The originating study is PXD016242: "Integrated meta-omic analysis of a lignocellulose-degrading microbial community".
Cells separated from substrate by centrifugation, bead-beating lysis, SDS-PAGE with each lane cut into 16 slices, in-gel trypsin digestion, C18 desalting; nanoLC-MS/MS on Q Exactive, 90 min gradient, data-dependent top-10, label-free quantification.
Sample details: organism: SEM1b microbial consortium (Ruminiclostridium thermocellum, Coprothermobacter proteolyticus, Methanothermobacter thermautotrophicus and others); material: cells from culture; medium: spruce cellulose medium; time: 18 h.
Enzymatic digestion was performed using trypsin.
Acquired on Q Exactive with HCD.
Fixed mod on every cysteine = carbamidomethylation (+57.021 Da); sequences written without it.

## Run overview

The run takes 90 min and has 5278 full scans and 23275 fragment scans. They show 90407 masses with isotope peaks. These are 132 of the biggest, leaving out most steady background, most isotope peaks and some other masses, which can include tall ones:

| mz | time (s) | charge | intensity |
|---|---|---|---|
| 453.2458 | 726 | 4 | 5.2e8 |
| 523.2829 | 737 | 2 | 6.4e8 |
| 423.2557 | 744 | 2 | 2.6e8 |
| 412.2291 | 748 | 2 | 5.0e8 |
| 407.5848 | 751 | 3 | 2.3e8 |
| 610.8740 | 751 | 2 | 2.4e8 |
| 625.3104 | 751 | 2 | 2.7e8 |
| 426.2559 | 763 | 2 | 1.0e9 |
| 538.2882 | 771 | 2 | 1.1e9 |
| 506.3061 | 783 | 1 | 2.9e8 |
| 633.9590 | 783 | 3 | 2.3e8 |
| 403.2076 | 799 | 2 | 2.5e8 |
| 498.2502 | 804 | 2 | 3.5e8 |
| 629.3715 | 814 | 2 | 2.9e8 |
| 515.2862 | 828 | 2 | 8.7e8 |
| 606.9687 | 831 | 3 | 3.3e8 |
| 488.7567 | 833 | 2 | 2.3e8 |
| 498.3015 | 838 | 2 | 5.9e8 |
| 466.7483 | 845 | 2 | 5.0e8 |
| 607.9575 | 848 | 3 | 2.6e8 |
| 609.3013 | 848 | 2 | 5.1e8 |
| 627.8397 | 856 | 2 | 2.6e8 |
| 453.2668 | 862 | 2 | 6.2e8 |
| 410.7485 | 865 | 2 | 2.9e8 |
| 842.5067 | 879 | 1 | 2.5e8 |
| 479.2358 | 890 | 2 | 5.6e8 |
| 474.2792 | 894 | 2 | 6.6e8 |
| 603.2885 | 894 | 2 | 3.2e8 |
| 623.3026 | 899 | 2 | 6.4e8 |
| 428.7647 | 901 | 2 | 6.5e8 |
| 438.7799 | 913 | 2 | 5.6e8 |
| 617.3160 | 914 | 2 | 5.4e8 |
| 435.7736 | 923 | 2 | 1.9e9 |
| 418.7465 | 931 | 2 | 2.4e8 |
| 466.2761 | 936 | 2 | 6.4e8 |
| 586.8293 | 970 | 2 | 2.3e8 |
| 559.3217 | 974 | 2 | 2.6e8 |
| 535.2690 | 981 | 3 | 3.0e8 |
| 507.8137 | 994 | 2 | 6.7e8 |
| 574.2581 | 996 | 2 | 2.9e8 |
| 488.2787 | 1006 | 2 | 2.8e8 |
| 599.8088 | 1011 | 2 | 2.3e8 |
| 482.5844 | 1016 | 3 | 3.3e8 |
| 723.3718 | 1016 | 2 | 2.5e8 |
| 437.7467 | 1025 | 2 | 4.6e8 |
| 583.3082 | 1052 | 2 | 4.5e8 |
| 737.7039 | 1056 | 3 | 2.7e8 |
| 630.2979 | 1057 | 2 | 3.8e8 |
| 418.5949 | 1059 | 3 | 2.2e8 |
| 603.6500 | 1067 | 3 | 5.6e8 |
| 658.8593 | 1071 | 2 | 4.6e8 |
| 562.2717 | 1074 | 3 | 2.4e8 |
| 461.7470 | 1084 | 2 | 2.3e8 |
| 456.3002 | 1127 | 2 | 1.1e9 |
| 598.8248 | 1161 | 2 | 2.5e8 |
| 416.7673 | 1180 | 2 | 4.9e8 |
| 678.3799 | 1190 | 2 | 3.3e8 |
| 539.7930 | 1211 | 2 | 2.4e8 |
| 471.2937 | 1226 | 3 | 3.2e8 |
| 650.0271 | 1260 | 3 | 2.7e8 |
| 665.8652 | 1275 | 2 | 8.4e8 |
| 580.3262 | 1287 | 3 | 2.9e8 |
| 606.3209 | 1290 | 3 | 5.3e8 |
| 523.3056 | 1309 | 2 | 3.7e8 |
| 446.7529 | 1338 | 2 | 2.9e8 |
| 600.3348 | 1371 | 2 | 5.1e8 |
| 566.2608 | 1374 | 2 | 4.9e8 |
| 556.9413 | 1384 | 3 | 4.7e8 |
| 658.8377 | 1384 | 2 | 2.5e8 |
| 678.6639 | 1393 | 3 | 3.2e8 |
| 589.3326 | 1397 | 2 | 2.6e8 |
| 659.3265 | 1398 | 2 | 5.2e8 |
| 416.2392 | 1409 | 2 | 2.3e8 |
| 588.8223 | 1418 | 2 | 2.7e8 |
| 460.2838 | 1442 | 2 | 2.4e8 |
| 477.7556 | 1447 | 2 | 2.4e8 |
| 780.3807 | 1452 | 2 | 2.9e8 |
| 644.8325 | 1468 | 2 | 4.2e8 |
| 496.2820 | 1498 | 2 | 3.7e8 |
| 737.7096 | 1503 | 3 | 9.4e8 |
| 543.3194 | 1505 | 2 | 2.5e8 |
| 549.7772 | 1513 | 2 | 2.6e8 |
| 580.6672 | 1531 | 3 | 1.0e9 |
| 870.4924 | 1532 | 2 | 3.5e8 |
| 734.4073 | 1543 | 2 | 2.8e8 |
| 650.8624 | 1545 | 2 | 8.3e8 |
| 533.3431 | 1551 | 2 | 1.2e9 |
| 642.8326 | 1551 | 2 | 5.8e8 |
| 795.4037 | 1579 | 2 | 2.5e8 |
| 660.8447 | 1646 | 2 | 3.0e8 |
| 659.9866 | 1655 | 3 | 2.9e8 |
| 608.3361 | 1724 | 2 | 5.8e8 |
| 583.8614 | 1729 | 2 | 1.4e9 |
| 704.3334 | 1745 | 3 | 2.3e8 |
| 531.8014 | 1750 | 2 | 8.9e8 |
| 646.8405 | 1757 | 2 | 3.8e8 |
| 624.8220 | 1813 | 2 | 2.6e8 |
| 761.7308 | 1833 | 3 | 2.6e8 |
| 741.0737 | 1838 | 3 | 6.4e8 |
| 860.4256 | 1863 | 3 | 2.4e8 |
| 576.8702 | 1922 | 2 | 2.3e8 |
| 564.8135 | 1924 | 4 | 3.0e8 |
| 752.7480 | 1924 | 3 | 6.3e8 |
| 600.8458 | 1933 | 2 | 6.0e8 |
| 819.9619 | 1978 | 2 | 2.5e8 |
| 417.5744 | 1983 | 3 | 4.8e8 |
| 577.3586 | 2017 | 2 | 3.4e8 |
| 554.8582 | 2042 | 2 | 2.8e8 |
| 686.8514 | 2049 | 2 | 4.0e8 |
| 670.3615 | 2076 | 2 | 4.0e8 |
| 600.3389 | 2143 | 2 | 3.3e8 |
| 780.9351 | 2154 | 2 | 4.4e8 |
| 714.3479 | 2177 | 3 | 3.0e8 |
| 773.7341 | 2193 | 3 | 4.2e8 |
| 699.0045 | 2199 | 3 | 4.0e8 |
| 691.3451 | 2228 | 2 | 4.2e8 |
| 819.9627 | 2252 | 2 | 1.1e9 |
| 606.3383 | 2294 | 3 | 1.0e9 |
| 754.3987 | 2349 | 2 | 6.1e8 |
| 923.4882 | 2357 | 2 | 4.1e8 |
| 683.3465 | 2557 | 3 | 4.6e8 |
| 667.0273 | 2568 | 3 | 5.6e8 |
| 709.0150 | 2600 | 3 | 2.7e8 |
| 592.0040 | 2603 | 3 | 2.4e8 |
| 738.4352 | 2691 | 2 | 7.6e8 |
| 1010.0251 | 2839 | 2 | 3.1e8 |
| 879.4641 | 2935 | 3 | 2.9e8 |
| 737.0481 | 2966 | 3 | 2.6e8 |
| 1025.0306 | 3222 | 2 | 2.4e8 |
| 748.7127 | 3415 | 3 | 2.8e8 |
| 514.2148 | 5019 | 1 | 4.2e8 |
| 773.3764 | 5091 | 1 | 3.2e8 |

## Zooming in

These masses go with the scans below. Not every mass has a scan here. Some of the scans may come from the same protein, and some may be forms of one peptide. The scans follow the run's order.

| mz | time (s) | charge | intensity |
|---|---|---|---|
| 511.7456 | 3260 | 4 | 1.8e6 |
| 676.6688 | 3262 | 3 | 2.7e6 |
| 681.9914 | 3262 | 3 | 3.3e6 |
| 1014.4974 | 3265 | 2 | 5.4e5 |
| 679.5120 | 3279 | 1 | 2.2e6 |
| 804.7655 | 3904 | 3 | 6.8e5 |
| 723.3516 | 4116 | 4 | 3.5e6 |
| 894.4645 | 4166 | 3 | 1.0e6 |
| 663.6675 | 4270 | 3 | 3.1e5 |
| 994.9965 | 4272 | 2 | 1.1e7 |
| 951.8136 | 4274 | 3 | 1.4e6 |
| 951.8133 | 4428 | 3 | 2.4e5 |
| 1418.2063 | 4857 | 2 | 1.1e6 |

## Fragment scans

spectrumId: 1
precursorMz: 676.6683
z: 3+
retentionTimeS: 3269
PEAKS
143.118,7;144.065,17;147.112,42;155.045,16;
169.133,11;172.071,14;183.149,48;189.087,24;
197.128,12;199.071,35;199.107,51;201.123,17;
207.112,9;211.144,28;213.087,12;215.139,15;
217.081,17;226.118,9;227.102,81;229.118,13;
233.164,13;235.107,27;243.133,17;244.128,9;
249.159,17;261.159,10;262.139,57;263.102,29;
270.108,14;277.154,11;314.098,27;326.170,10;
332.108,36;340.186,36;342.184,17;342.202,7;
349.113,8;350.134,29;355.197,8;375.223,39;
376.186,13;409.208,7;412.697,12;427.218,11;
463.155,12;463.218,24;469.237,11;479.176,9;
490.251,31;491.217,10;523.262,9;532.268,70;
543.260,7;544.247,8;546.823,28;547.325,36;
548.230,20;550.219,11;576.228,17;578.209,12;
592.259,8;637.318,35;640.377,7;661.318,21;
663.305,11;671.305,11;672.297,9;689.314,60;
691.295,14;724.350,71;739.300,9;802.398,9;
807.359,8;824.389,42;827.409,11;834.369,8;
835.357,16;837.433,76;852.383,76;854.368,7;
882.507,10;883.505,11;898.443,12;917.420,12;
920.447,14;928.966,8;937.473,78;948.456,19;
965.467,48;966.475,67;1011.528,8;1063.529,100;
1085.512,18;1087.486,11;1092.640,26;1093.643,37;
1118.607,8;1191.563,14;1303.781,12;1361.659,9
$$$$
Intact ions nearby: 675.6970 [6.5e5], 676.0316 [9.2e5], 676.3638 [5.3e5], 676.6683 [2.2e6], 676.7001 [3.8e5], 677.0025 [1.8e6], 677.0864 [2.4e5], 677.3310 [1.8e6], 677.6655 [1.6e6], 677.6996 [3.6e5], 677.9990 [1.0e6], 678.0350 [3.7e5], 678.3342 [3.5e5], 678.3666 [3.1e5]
Explained peaks: 1063.529 y9, 227.102 internal-PE, 937.473 a9, 852.383 b8, 837.433 y7, 724.350 y6, 532.268 y9++, 966.475 y8, 689.314 b7, 262.139 y2, 199.107 internal-PE-CO, 965.467 b9, 183.149 internal-LP-CO, 147.112 y1, 824.389 a8, 375.223 y3, 340.186 internal-LPE, 637.318 y5, 490.251 y4, 263.102 internal-FD, 350.134 internal-SFD, 211.144 internal-LP, 235.107 internal-SF, 463.218 internal-LSFD, 249.159 internal-IY-CO, 201.123 internal-LS, 243.133 internal-EL, 155.045 b2-NH3, 835.357 b8-NH3, 215.139 internal-EL-CO, 920.447 y16-NH3++, 172.071 b2, 1191.563 b11, 376.186 internal-FDI, 229.118 internal-DI, 463.155 b5, 277.154 internal-IY, 427.218 internal-PELS, 671.305 b7-H2O, 523.262 y9-H2O++, 207.112 internal-SF-CO, 244.128 y2-H2O, 672.297 b7-NH3, 928.966 y16++, 834.369 b8-H2O
Sequence: GNGPDLIYLPELSFDIDK, carrying a sodium ion in place of a proton (+21.982 Da) at an undetermined site (strong, 90%)
Protein: Pyrophosphate--fructose 6-phosphate 1-phosphotransferase (pfp, A3DCA6, Acetivibrio thermocellus)

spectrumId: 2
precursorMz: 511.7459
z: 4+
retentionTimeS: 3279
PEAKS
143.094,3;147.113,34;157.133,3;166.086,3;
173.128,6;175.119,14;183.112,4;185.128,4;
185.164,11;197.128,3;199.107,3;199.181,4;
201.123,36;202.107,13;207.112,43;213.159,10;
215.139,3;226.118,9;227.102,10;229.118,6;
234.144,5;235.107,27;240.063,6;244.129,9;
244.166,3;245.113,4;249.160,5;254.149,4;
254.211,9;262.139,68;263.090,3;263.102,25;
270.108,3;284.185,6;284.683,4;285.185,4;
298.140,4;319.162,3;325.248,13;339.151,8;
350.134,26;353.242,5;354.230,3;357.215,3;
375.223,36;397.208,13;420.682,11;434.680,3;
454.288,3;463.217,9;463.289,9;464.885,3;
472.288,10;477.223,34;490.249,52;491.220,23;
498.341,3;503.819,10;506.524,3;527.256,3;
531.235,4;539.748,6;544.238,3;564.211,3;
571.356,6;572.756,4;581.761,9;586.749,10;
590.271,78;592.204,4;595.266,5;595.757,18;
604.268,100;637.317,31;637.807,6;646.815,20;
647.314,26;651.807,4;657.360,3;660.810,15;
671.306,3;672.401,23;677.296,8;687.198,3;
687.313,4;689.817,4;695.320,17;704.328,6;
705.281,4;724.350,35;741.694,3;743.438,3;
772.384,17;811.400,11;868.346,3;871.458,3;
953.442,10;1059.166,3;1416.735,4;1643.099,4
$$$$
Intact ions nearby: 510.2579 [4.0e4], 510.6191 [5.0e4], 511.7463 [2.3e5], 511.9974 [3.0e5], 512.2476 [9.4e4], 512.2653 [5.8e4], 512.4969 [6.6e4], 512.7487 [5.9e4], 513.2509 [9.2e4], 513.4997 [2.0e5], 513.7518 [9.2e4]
Against scan 1, the neutral mass is about 15.97 Da heavier. The peaks in common include that scan's y1, y2, y3, y4, y5 and y6. Moved by the same mass: that scan's b7 to 705.281, b8 to 868.346.
Explained peaks: 262.139 y2, 490.249 y4, 375.223 y3, 724.350 y6, 147.113 y1, 637.317 y5, 350.134 internal-SFD, 463.217 internal-LSFD, 244.129 y2-H2O, 592.204 b6, 245.113 y2-NH3, 705.281 b7, 868.346 b8, 319.162 y5++, 564.211 a6, 357.215 y3-H2O
Sequence: GNGPDLIYLPELSFDIDK, carrying a calcium ion in place of two protons (+37.947 Da) at an undetermined site (strong, 90%)
Protein: Pyrophosphate--fructose 6-phosphate 1-phosphotransferase (pfp, A3DCA6, Acetivibrio thermocellus)

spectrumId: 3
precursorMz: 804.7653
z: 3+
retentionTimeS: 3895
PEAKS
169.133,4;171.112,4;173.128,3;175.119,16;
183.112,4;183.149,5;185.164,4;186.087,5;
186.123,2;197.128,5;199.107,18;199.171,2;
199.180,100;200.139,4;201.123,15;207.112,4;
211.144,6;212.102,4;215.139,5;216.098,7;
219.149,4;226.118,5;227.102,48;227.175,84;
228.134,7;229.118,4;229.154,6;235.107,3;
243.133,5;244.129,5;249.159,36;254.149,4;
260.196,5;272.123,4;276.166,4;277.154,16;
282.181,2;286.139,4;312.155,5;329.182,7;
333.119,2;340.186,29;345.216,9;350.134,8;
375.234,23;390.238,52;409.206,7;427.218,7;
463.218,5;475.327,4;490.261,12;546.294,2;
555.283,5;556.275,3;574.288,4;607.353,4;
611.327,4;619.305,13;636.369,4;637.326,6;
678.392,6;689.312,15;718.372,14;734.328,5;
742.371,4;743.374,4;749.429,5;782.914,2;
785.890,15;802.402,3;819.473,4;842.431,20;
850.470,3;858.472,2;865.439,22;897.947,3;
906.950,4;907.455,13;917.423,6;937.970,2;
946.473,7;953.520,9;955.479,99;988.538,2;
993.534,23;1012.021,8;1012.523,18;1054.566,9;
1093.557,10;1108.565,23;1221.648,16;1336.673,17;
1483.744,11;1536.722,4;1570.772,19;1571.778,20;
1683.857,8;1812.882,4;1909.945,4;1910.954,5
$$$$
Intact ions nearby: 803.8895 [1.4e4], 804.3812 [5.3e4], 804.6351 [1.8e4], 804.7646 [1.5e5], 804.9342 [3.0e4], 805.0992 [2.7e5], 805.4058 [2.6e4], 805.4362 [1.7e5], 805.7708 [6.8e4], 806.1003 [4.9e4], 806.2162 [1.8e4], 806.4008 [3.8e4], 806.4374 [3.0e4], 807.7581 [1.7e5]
Explained peaks: 199.180 a2, 955.479 y16++, 227.175 b2, 390.238 b3, 227.102 internal-PE, 249.159 internal-IY-CO, 340.186 internal-LPE, 375.234 y3, 993.534 y8, 1108.565 y9, 865.439 y7, 1571.778 y13 iso1, 842.431 y14++, 1570.772 y13, 1012.523 y17++ iso1, 199.107 internal-PE-CO, 1336.673 y11, 1221.648 y10, 175.119 y1, 277.154 internal-IY, 785.890 y13++, 689.312 internal-PELSFD, 201.123 internal-LS, 718.372 y6, 619.305 y5, 490.261 y4, 1483.744 y12, 1093.557 y18++, 350.134 internal-SFD, 1683.857 y14, 1012.021 y17++, 946.473 y16-H2O++, 427.218 internal-PELS, 211.144 internal-LP, 183.149 internal-LP-CO, 1910.954 y16 iso1, 215.139 internal-EL-CO, 243.133 internal-EL, 244.129 internal-DK, 463.218 internal-LSFD, 906.950 y15++, 229.118 internal-DI, 207.112 internal-SF-CO, 183.112 internal-LS-H2O, 1812.882 y15, 611.327 y10++, 276.166 y2, 574.288 internal-PELSF, 742.371 y12++, 1909.945 y16, 897.947 y15-H2O++, 235.107 internal-SF, 173.128 internal-LS-CO
Sequence: LIYLPELSFDIDKFVEDVTR (very strong, 99%)
Protein: Pyrophosphate--fructose 6-phosphate 1-phosphotransferase (pfp, A3DCA6, Acetivibrio thermocellus)

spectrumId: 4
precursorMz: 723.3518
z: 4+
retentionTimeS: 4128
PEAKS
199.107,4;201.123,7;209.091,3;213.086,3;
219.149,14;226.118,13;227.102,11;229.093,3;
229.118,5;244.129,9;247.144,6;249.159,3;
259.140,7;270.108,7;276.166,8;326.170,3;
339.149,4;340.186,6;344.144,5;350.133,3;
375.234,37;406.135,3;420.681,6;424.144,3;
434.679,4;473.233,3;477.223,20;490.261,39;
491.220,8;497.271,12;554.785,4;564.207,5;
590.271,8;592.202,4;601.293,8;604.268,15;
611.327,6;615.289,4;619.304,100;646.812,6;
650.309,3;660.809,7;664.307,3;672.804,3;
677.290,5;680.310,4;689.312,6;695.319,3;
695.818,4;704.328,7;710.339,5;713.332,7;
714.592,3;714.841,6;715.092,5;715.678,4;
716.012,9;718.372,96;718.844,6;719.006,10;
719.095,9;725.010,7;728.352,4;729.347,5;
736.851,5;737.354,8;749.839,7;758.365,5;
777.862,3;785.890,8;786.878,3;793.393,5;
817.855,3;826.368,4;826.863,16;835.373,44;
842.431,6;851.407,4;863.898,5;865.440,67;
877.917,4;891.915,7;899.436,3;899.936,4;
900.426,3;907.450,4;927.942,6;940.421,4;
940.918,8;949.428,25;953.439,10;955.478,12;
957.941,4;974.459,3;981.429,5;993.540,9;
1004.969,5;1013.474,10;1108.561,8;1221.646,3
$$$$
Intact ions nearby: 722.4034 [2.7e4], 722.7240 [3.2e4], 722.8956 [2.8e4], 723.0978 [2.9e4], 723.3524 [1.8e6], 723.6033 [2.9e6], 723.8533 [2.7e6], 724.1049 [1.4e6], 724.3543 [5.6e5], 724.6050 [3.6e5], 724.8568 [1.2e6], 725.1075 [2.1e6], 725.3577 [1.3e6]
Relative to scan 2, this peptide measures about 846.42 Da heavier. The peaks in common include that scan's b6. Shifted by that mass: that scan's y1 to 993.540 (y8 here), y2 to 1108.561 (y9 here), y3 to 1221.646 (y10 here).
Explained peaks: 619.304 y5, 718.372 y6, 865.440 y7, 490.261 y4, 375.234 y3, 219.149 internal-FV-CO, 955.478 y16++, 497.271 y8++, 227.102 internal-PE, 953.439 a9, 1013.474 b18++, 719.095 p-NH3++++, 244.129 internal-DK, 993.540 y8, 785.890 y13++, 601.293 y5-H2O, 1108.561 y9, 276.166 y2, 259.140 y2-NH3, 201.123 internal-LS, 689.312 internal-PELSFD, 247.144 internal-FV, 718.844 p-H2O++++, 842.431 y14++, 340.186 internal-LPE, 611.327 y10++, 1004.969 b18-NH3++, 344.144 internal-DID, 229.118 internal-DI, 564.207 a6, 981.429 b9, 199.107 internal-PE-CO, 592.202 b6, 554.785 y9++, 229.093 b3, 350.133 internal-SFD, 209.091 internal-PE-H2O, 473.233 y4-NH3, 1221.646 y10
Sequence: GNGPDLIYLPELSFDIDKFVEDVTR plus a calcium ion in place of two protons (+37.947 Da), site not determined (strong, 90%)
Protein: Pyrophosphate--fructose 6-phosphate 1-phosphotransferase (pfp, A3DCA6, Acetivibrio thermocellus)

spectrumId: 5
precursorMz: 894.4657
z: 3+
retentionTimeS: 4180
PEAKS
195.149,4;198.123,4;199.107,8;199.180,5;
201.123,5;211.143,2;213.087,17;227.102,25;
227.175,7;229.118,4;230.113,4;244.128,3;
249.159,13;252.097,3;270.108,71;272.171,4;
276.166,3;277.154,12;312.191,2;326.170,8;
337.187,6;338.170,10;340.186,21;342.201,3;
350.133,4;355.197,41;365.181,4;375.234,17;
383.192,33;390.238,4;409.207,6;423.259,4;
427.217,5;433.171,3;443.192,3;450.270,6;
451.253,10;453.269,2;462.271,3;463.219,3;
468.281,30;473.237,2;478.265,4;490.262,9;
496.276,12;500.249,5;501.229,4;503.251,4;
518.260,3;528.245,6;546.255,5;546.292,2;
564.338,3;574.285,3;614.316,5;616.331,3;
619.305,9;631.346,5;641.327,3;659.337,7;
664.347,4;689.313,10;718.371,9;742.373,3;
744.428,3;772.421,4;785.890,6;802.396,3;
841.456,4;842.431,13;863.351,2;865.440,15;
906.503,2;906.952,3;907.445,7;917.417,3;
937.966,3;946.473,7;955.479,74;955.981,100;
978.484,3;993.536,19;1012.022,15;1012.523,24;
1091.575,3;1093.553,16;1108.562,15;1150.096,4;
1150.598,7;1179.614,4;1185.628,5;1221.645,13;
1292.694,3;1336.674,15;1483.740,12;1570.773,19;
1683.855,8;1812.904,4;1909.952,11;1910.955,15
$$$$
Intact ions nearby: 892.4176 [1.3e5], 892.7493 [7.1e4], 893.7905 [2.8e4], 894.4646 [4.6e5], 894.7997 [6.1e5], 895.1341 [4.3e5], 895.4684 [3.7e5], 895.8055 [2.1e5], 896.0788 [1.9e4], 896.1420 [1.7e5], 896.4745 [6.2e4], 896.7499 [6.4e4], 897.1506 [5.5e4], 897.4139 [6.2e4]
Compared with scan 3, this peptide measures about 269.10 Da heavier. Shared peaks include that scan's y14, y14++, y15, y15++, y16, y16++, y17++ and y18++. Moved by the same mass: scan 3's b2 to 496.276 (b5 here), b3 to 659.337 (b6 here).
Explained peaks: 955.981 y16++ iso1, 955.479 y16++, 270.108 b3, 355.197 a4, 383.192 b4, 468.281 a5, 227.102 internal-PE, 1012.523 y17++ iso1, 340.186 internal-LPE, 993.536 y8, 1570.773 y13, 213.087 internal-PD, 375.234 y3, 1093.553 y18++, 1910.955 y16 iso1, 1012.022 y17++, 1336.674 y11, 865.440 y7, 1108.562 y9, 842.431 y14++, 1221.645 y10, 249.159 internal-IY-CO, 277.154 internal-IY, 1483.740 y12, 496.276 b5, 1909.952 y16, 689.313 internal-PELSFD, 619.305 y5, 718.371 y6, 490.262 y4, 199.107 internal-PE-CO, 326.170 internal-PDL, 1683.855 y14, 1150.598 y19++ iso1, 946.473 y16-H2O++, 227.175 internal-LI, 659.337 b6, 785.890 y13++, 427.217 internal-PELS, 631.346 a6, 201.123 internal-LS, 199.180 internal-LI-CO, 390.238 internal-LIY, 229.118 internal-DL, 365.181 b4-H2O, 1150.096 y19++, 350.133 internal-SFD, 1812.904 y15, 503.251 internal-YLPE, 478.265 b5-H2O, 772.421 b7, 906.952 y15++, 641.327 b6-H2O, 744.428 a7, 252.097 b3-H2O, 574.285 internal-PELSF, 742.373 y12++, 276.166 y2, 244.128 internal-DK, 463.219 internal-LSFD, 342.201 internal-DLI, 473.237 y4-NH3, 453.269 internal-LPEL, 211.143 internal-LP
Sequence: GPDLIYLPELSFDIDKFVEDVTR (very strong, 99%)
Protein: Pyrophosphate--fructose 6-phosphate 1-phosphotransferase (pfp, A3DCA6, Acetivibrio thermocellus)

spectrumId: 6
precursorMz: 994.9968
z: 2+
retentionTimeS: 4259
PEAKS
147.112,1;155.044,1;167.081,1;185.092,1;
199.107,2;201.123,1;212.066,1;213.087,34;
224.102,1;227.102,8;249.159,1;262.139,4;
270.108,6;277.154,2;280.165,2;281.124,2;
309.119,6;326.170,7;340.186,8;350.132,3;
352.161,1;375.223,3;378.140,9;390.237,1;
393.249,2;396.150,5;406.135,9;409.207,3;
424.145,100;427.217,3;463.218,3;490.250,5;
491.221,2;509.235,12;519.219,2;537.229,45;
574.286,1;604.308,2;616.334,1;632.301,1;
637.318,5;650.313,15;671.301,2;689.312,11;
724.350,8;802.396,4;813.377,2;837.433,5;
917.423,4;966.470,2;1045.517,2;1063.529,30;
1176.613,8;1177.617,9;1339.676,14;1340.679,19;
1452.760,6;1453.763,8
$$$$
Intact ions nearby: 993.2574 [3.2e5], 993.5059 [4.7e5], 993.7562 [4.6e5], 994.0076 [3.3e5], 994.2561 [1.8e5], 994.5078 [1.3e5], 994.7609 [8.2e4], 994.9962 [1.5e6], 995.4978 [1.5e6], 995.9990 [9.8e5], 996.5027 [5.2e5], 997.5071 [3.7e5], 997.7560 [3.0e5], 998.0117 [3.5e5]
Compared with scan 1, the neutral mass is about 39.00 Da lighter. Recurring here: that scan's y2, y3, y4, y5, y6, y7, y8 and y9. Moved by the same mass: that scan's b5 to 424.145, b7 to 650.313, b8 to 813.377.
Explained peaks: 424.145 b5, 537.229 b6, 213.087 internal-PD, 1063.529 y9, 1340.679 y11 iso1, 650.313 b7, 1339.676 y11, 509.235 a6, 689.312 internal-PELSFD, 406.135 b5-H2O, 1177.617 y10 iso1, 1176.613 y10, 1453.763 y12 iso1, 724.350 y6, 227.102 internal-PE, 340.186 internal-LPE, 326.170 internal-PDL, 309.119 b4, 270.108 internal-GPD, 1452.760 y12, 837.433 y7, 396.150 a5, 637.318 y5, 490.250 y4, 262.139 y2, 350.132 internal-SFD, 375.223 y3, 463.218 internal-LSFD, 427.217 internal-PELS, 199.107 internal-PE-CO, 1045.517 y9-H2O, 519.219 b6-H2O, 277.154 internal-IY, 281.124 a4, 813.377 b8, 966.470 y8, 201.123 internal-LS, 212.066 b3, 155.044 b2, 147.112 y1, 249.159 internal-IY-CO, 185.092 internal-PD-CO, 632.301 b7-H2O, 390.237 internal-LIY, 574.286 internal-PELSF
Sequence: GN(-17.03)GPDLIYLPELSFDIDK (moderate, 70%)
Protein: Pyrophosphate--fructose 6-phosphate 1-phosphotransferase (pfp, A3DCA6, Acetivibrio thermocellus), if the peptide is right

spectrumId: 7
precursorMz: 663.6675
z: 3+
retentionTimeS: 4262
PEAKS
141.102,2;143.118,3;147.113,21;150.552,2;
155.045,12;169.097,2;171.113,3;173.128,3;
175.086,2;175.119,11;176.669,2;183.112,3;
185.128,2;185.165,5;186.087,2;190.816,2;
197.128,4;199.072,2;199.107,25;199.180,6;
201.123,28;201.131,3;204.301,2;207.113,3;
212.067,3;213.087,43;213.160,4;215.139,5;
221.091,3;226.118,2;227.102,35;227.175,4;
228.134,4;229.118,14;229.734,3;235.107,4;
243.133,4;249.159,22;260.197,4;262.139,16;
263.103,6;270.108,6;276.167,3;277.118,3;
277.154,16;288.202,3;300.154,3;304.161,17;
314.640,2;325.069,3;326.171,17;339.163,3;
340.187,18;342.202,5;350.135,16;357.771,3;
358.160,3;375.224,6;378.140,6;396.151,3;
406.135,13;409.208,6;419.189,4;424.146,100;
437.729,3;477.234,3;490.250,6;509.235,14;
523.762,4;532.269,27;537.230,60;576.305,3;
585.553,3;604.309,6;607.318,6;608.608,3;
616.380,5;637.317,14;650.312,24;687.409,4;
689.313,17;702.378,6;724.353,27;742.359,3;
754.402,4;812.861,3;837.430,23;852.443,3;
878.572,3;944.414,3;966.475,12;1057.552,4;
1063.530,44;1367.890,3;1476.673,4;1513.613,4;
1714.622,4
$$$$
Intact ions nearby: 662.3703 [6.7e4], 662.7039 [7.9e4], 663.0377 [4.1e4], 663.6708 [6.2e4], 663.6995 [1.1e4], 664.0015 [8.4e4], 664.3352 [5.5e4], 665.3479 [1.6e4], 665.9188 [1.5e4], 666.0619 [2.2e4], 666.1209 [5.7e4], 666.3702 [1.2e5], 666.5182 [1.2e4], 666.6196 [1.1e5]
Against scan 1, this peptide measures about 39.00 Da lighter. The peaks in common include scan 1's y3, y4, y5, y6, y7, y8, y9 and y9++. Moved by the same mass: scan 1's b5 to 424.146, b7 to 650.312.
Explained peaks: 424.146 b5, 537.230 b6, 1063.530 y9, 213.087 internal-PD, 227.102 internal-PE, 201.123 internal-LS, 532.269 y9++, 724.353 y6, 199.107 internal-PE-CO, 650.312 b7, 837.430 y7, 249.159 internal-IY-CO, 147.113 y1, 340.187 internal-LPE, 689.313 internal-PELSFD, 326.171 internal-PDL, 350.135 internal-SFD, 277.154 internal-IY, 262.139 y2, 637.317 y5, 229.118 internal-DL, 509.235 a6, 406.135 b5-H2O, 155.045 b2, 966.475 y8, 263.103 internal-FD, 199.180 internal-LI-CO, 490.250 y4, 270.108 internal-GPD, 375.224 y3, 215.139 internal-EL-CO, 342.202 internal-DLI, 235.107 internal-SF, 243.133 internal-EL, 227.175 internal-LI, 183.112 internal-LS-H2O, 173.128 internal-LS-CO, 396.151 a5, 212.067 b3, 207.113 internal-SF-CO, 477.234 internal-ELSF
Sequence: GN(-17.03)GPDLIYLPELSFDIDK (moderate, 70%)
Protein: Pyrophosphate--fructose 6-phosphate 1-phosphotransferase (pfp, A3DCA6, Acetivibrio thermocellus), if the peptide is right

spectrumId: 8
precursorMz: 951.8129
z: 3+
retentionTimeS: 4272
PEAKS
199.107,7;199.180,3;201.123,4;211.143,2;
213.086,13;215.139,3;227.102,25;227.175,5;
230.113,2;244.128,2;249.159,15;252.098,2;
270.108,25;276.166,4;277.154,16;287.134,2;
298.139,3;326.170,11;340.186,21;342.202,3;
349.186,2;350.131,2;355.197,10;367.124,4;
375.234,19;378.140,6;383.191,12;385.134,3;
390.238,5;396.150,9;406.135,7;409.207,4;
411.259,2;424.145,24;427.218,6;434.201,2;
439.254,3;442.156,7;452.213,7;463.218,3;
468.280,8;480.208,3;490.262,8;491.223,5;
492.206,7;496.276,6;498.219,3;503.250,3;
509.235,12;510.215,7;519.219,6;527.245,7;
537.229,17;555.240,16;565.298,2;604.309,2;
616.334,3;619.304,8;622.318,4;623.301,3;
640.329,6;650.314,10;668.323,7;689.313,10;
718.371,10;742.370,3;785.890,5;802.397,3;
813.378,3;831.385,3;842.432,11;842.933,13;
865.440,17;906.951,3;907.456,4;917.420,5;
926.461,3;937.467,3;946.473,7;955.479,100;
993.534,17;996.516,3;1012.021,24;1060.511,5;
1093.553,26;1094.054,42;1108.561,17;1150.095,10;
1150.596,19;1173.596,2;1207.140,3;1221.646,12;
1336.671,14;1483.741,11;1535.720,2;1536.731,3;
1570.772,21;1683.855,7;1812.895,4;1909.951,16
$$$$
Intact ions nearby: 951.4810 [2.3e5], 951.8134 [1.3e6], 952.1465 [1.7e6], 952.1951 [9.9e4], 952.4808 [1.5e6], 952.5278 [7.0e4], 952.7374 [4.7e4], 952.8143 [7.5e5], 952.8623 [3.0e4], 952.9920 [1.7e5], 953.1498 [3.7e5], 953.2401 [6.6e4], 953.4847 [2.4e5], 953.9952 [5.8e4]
Against scan 4, the neutral mass is about 36.96 Da lighter. Recurring here: that scan's y6, y7, y8, y9, y10, y13++, y14++ and y16++. Moved by the same mass: that scan's b6 to 555.240.
Explained peaks: 955.479 y16++, 1094.054 y18++ iso1, 1093.553 y18++, 227.102 internal-PE, 270.108 internal-N(+0.98)GP, 1012.021 y17++, 424.145 b5-H2O, 340.186 internal-LPE, 1570.772 y13, 1150.596 y19++ iso1, 375.234 y3, 865.440 y7, 537.229 b6-H2O, 993.534 y8, 1108.561 y9, 555.240 b6, 277.154 internal-IY, 1909.951 y16, 249.159 internal-IY-CO, 1336.671 y11, 842.933 y14++ iso1, 213.086 internal-PD, 383.191 internal-GPDL, 1221.646 y10, 1483.741 y12, 326.170 internal-PDL, 842.432 y14++, 718.371 y6, 650.314 b7-H2O, 1150.095 y19++, 689.313 internal-PELSFD, 490.262 y4, 619.304 y5, 668.323 b7, 199.107 internal-PE-CO, 1683.855 y14, 527.245 a6, 946.473 y16-H2O++, 442.156 b5, 427.218 internal-PELS, 640.329 a7, 785.890 y13++, 390.238 internal-LIY, 227.175 internal-LI, 907.456 y15++ iso1, 1812.895 y15, 201.123 internal-LS, 276.166 y2, 813.378 b8-H2O, 906.951 y15++, 926.461 b9-H2O, 742.370 y12++, 385.134 internal-N(+0.98)GPD, 439.254 internal-PDLI, 463.218 internal-LSFD, 342.202 internal-DLI, 503.250 internal-YLPE, 831.385 b8, 199.180 internal-LI-CO, 350.131 internal-SFD, 211.143 internal-LP, 244.128 internal-DK
Sequence: GN(+0.98)GPDLIYLPELSFDIDKFVEDVTR (strong, 95%)
Protein: Pyrophosphate--fructose 6-phosphate 1-phosphotransferase (pfp, A3DCA6, Acetivibrio thermocellus)

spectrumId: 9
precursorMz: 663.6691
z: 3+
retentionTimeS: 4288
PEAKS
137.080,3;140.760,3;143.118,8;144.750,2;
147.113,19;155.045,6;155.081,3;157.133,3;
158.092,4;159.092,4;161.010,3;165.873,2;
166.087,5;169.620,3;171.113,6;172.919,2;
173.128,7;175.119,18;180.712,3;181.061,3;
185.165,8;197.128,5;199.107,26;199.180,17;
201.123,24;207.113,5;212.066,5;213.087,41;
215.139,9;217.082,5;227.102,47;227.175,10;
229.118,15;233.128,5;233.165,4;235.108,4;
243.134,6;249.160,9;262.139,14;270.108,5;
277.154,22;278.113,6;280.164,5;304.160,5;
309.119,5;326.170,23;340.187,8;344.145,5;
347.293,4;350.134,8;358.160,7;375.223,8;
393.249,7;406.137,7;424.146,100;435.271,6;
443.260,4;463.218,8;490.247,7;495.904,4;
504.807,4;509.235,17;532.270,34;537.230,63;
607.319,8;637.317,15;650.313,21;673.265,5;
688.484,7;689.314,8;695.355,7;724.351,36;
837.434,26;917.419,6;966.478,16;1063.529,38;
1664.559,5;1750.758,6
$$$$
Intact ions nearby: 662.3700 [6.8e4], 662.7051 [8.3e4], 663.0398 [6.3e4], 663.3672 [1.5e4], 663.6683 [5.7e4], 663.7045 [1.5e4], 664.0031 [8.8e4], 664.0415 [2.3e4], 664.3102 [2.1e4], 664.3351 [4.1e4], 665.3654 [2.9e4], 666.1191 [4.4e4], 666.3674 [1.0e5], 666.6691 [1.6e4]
Relative to scan 1, the neutral mass is about 39.00 Da lighter. Shared peaks include scan 1's y3, y4, y5, y6, y7, y8, y9 and y9++. Moved by the same mass: that scan's b7 to 650.313.
Explained peaks: 424.146 b5, 537.230 b6, 227.102 internal-PE, 213.087 internal-PD, 1063.529 y9, 724.351 y6, 532.270 y9++, 837.434 y7, 199.107 internal-PE-CO, 201.123 internal-LS, 326.170 internal-PDL, 277.154 internal-IY, 650.313 b7, 147.113 y1, 509.235 a6, 199.180 internal-LI-CO, 966.478 y8, 229.118 internal-DL, 637.317 y5, 262.139 y2, 227.175 internal-LI, 215.139 internal-EL-CO, 249.160 internal-IY-CO, 463.218 internal-LSFD, 375.223 y3, 689.314 internal-PELSFD, 340.187 internal-LPE, 350.134 internal-SFD, 406.137 b5-H2O, 173.128 internal-LS-CO, 490.247 y4, 155.045 b2, 243.134 internal-EL, 344.145 internal-DID, 212.066 b3, 270.108 internal-GPD, 207.113 internal-SF-CO, 309.119 b4, 235.108 internal-SF, 155.081 internal-GP
Sequence: GN(-17.03)GPDLIYLPELSFDIDK (moderate, 70%)
Protein: Pyrophosphate--fructose 6-phosphate 1-phosphotransferase (pfp, A3DCA6, Acetivibrio thermocellus), if the peptide is right

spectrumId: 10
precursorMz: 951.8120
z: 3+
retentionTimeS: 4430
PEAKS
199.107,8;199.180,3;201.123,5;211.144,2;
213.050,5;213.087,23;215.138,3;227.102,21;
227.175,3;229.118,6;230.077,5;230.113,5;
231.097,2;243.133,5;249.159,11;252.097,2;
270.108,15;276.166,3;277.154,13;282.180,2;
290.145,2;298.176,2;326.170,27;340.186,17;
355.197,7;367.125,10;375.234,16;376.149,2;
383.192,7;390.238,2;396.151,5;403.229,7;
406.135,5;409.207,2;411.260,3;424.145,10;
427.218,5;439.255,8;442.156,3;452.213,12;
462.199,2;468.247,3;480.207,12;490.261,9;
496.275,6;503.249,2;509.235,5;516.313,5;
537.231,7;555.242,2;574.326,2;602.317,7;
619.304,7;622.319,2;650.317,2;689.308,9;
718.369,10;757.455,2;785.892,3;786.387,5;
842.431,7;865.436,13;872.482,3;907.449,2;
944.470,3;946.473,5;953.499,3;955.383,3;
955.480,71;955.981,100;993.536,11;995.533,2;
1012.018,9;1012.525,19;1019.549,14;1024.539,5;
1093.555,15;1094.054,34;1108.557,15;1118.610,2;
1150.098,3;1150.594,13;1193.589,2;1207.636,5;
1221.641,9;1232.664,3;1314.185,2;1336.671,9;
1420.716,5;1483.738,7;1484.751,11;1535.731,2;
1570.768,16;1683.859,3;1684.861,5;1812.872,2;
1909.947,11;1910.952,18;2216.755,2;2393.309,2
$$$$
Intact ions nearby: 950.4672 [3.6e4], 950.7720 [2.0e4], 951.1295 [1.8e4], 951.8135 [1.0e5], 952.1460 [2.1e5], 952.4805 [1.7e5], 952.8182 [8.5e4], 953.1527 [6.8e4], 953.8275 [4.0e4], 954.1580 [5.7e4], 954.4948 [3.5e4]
Same precursor as scan 8, but 3 min later. Shared peaks include scan 8's y13++, y14, y14++, y16, y16++, y17++, y18++ and y19++.
Explained peaks: 955.981 y16++ iso1, 955.480 y16++, 1094.054 y18++ iso1, 326.170 internal-PDL, 1012.525 y17++ iso1, 1910.952 y16 iso1, 340.186 internal-LPE, 1570.768 y13, 375.234 y3, 270.108 internal-N(+0.98)GP, 1108.557 y9, 1093.555 y18++, 865.436 y7, 993.536 y8, 1484.751 y12 iso1, 1909.947 y16, 718.369 y6, 424.145 b5-H2O, 1336.671 y11, 689.308 internal-PELSFD, 1012.018 y17++, 1221.641 y10, 490.261 y4, 439.255 internal-PDLI, 383.192 internal-GPDL, 842.431 y14++, 1483.738 y12, 537.231 b6-H2O, 619.304 y5, 602.317 y10-H2O++, 786.387 y13++ iso1, 427.218 internal-PELS, 946.473 y16-H2O++, 230.077 b3, 1684.861 y14 iso1, 213.050 b3-NH3, 785.892 y13++, 1683.859 y14, 1150.098 y19++, 442.156 b5, 276.166 y2, 944.470 b9, 390.238 internal-LIY, 503.249 internal-YLPE, 650.317 b7-H2O, 555.242 b6
Sequence: GN(+0.98)GPDLIYLPELSFDIDKFVEDVTR (strong, 95%)
Protein: Pyrophosphate--fructose 6-phosphate 1-phosphotransferase (pfp, A3DCA6, Acetivibrio thermocellus)

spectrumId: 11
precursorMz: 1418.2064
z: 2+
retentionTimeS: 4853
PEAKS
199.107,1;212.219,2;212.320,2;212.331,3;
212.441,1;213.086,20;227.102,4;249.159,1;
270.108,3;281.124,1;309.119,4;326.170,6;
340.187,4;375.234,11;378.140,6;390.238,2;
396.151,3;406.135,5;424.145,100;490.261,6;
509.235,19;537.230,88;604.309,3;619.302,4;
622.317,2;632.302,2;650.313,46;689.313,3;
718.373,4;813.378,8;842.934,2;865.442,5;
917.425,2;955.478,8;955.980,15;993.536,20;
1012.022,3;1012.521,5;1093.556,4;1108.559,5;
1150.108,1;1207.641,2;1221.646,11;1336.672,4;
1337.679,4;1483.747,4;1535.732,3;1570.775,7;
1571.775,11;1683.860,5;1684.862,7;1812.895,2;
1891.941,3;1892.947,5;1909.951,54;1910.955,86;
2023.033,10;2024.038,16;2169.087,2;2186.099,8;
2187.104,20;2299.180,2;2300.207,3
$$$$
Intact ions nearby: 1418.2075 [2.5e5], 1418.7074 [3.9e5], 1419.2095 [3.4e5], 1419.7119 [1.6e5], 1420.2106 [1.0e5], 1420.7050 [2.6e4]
Compared with scan 10, this peptide measures about 18.02 Da lighter. Recurring here: that scan's y11, y12, y13, y14, y16, y16++, y17++ and y18++. Shifted by that mass: scan 10's b5 to 424.145, b6 to 537.230.
Explained peaks: 424.145 b5, 537.230 b6, 1910.955 y16 iso1, 1909.951 y16, 650.313 b7, 213.086 internal-PD, 2187.104 y18 iso1, 993.536 y8, 509.235 a6, 2024.038 y17 iso1, 955.980 y16++ iso1, 1221.646 y10, 375.234 y3, 1571.775 y13 iso1, 2023.033 y17, 955.478 y16++, 2186.099 y18, 813.378 b8, 1570.775 y13, 1684.862 y14 iso1, 490.261 y4, 326.170 internal-PDL, 1892.947 y16-H2O iso1, 1012.521 y17++ iso1, 406.135 b5-H2O, 1108.559 y9, 1683.860 y14, 865.442 y7, 1337.679 y11 iso1, 1483.747 y12, 227.102 internal-PE, 1336.672 y11, 1093.556 y18++, 619.302 y5, 309.119 b4, 340.187 internal-LPE, 718.373 y6, 396.151 a5, 270.108 internal-GPD, 1891.941 y16-H2O, 689.313 internal-PELSFD, 1012.022 y17++, 1812.895 y15, 622.317 a7, 632.302 b7-H2O, 2299.180 y19, 2169.087 y18-NH3, 390.238 internal-LIY, 281.124 a4, 199.107 internal-PE-CO
Sequence: GN(-17.03)GPDLIYLPELSFDIDKFVEDVTR (moderate, 70%)
Protein: Pyrophosphate--fructose 6-phosphate 1-phosphotransferase (pfp, A3DCA6, Acetivibrio thermocellus), if the peptide is right

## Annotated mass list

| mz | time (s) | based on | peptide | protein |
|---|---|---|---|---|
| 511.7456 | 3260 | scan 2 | GNGPDLIYLPELSFDIDK and a calcium ion in place of two protons (+37.947 Da), position not fixed by the fragments | pfp |
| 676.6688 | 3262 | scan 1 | GNGPDLIYLPELSFDIDK with a sodium ion in place of a proton (+21.982 Da); the site is not settled | pfp |
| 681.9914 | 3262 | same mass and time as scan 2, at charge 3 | GNGPDLIYLPELSFDIDK with a calcium ion in place of two protons (+37.947 Da) (unlocalised) | pfp |
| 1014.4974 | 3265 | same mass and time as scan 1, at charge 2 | GNGPDLIYLPELSFDIDK and a sodium ion in place of a proton (+21.982 Da), position not fixed by the fragments | pfp |
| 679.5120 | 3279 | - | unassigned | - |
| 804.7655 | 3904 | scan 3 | LIYLPELSFDIDKFVEDVTR | pfp |
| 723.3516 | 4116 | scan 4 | GNGPDLIYLPELSFDIDKFVEDVTR with a calcium ion in place of two protons (+37.947 Da); the site is not settled | pfp |
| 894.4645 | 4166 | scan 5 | GPDLIYLPELSFDIDKFVEDVTR | pfp |
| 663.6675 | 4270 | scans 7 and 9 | GN(-17.03)GPDLIYLPELSFDIDK (uncertain) | pfp, if the peptide is right |
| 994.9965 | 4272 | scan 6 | GN(-17.03)GPDLIYLPELSFDIDK (uncertain) | pfp, if the peptide is right |
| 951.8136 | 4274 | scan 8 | GN(+0.98)GPDLIYLPELSFDIDKFVEDVTR | pfp |
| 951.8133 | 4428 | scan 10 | GN(+0.98)GPDLIYLPELSFDIDKFVEDVTR | pfp |
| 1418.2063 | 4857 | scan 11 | GN(-17.03)GPDLIYLPELSFDIDKFVEDVTR (uncertain) | pfp, if the peptide is right |

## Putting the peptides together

- Scans 1, 2, 3, 4, 5, 8 and 10: 4 peptides of Pyrophosphate--fructose 6-phosphate 1-phosphotransferase (pfp, A3DCA6, Acetivibrio thermocellus). These scans cover residues 207-231 of its 415 residues. Scans 6, 7, 9 and 11 may belong here too.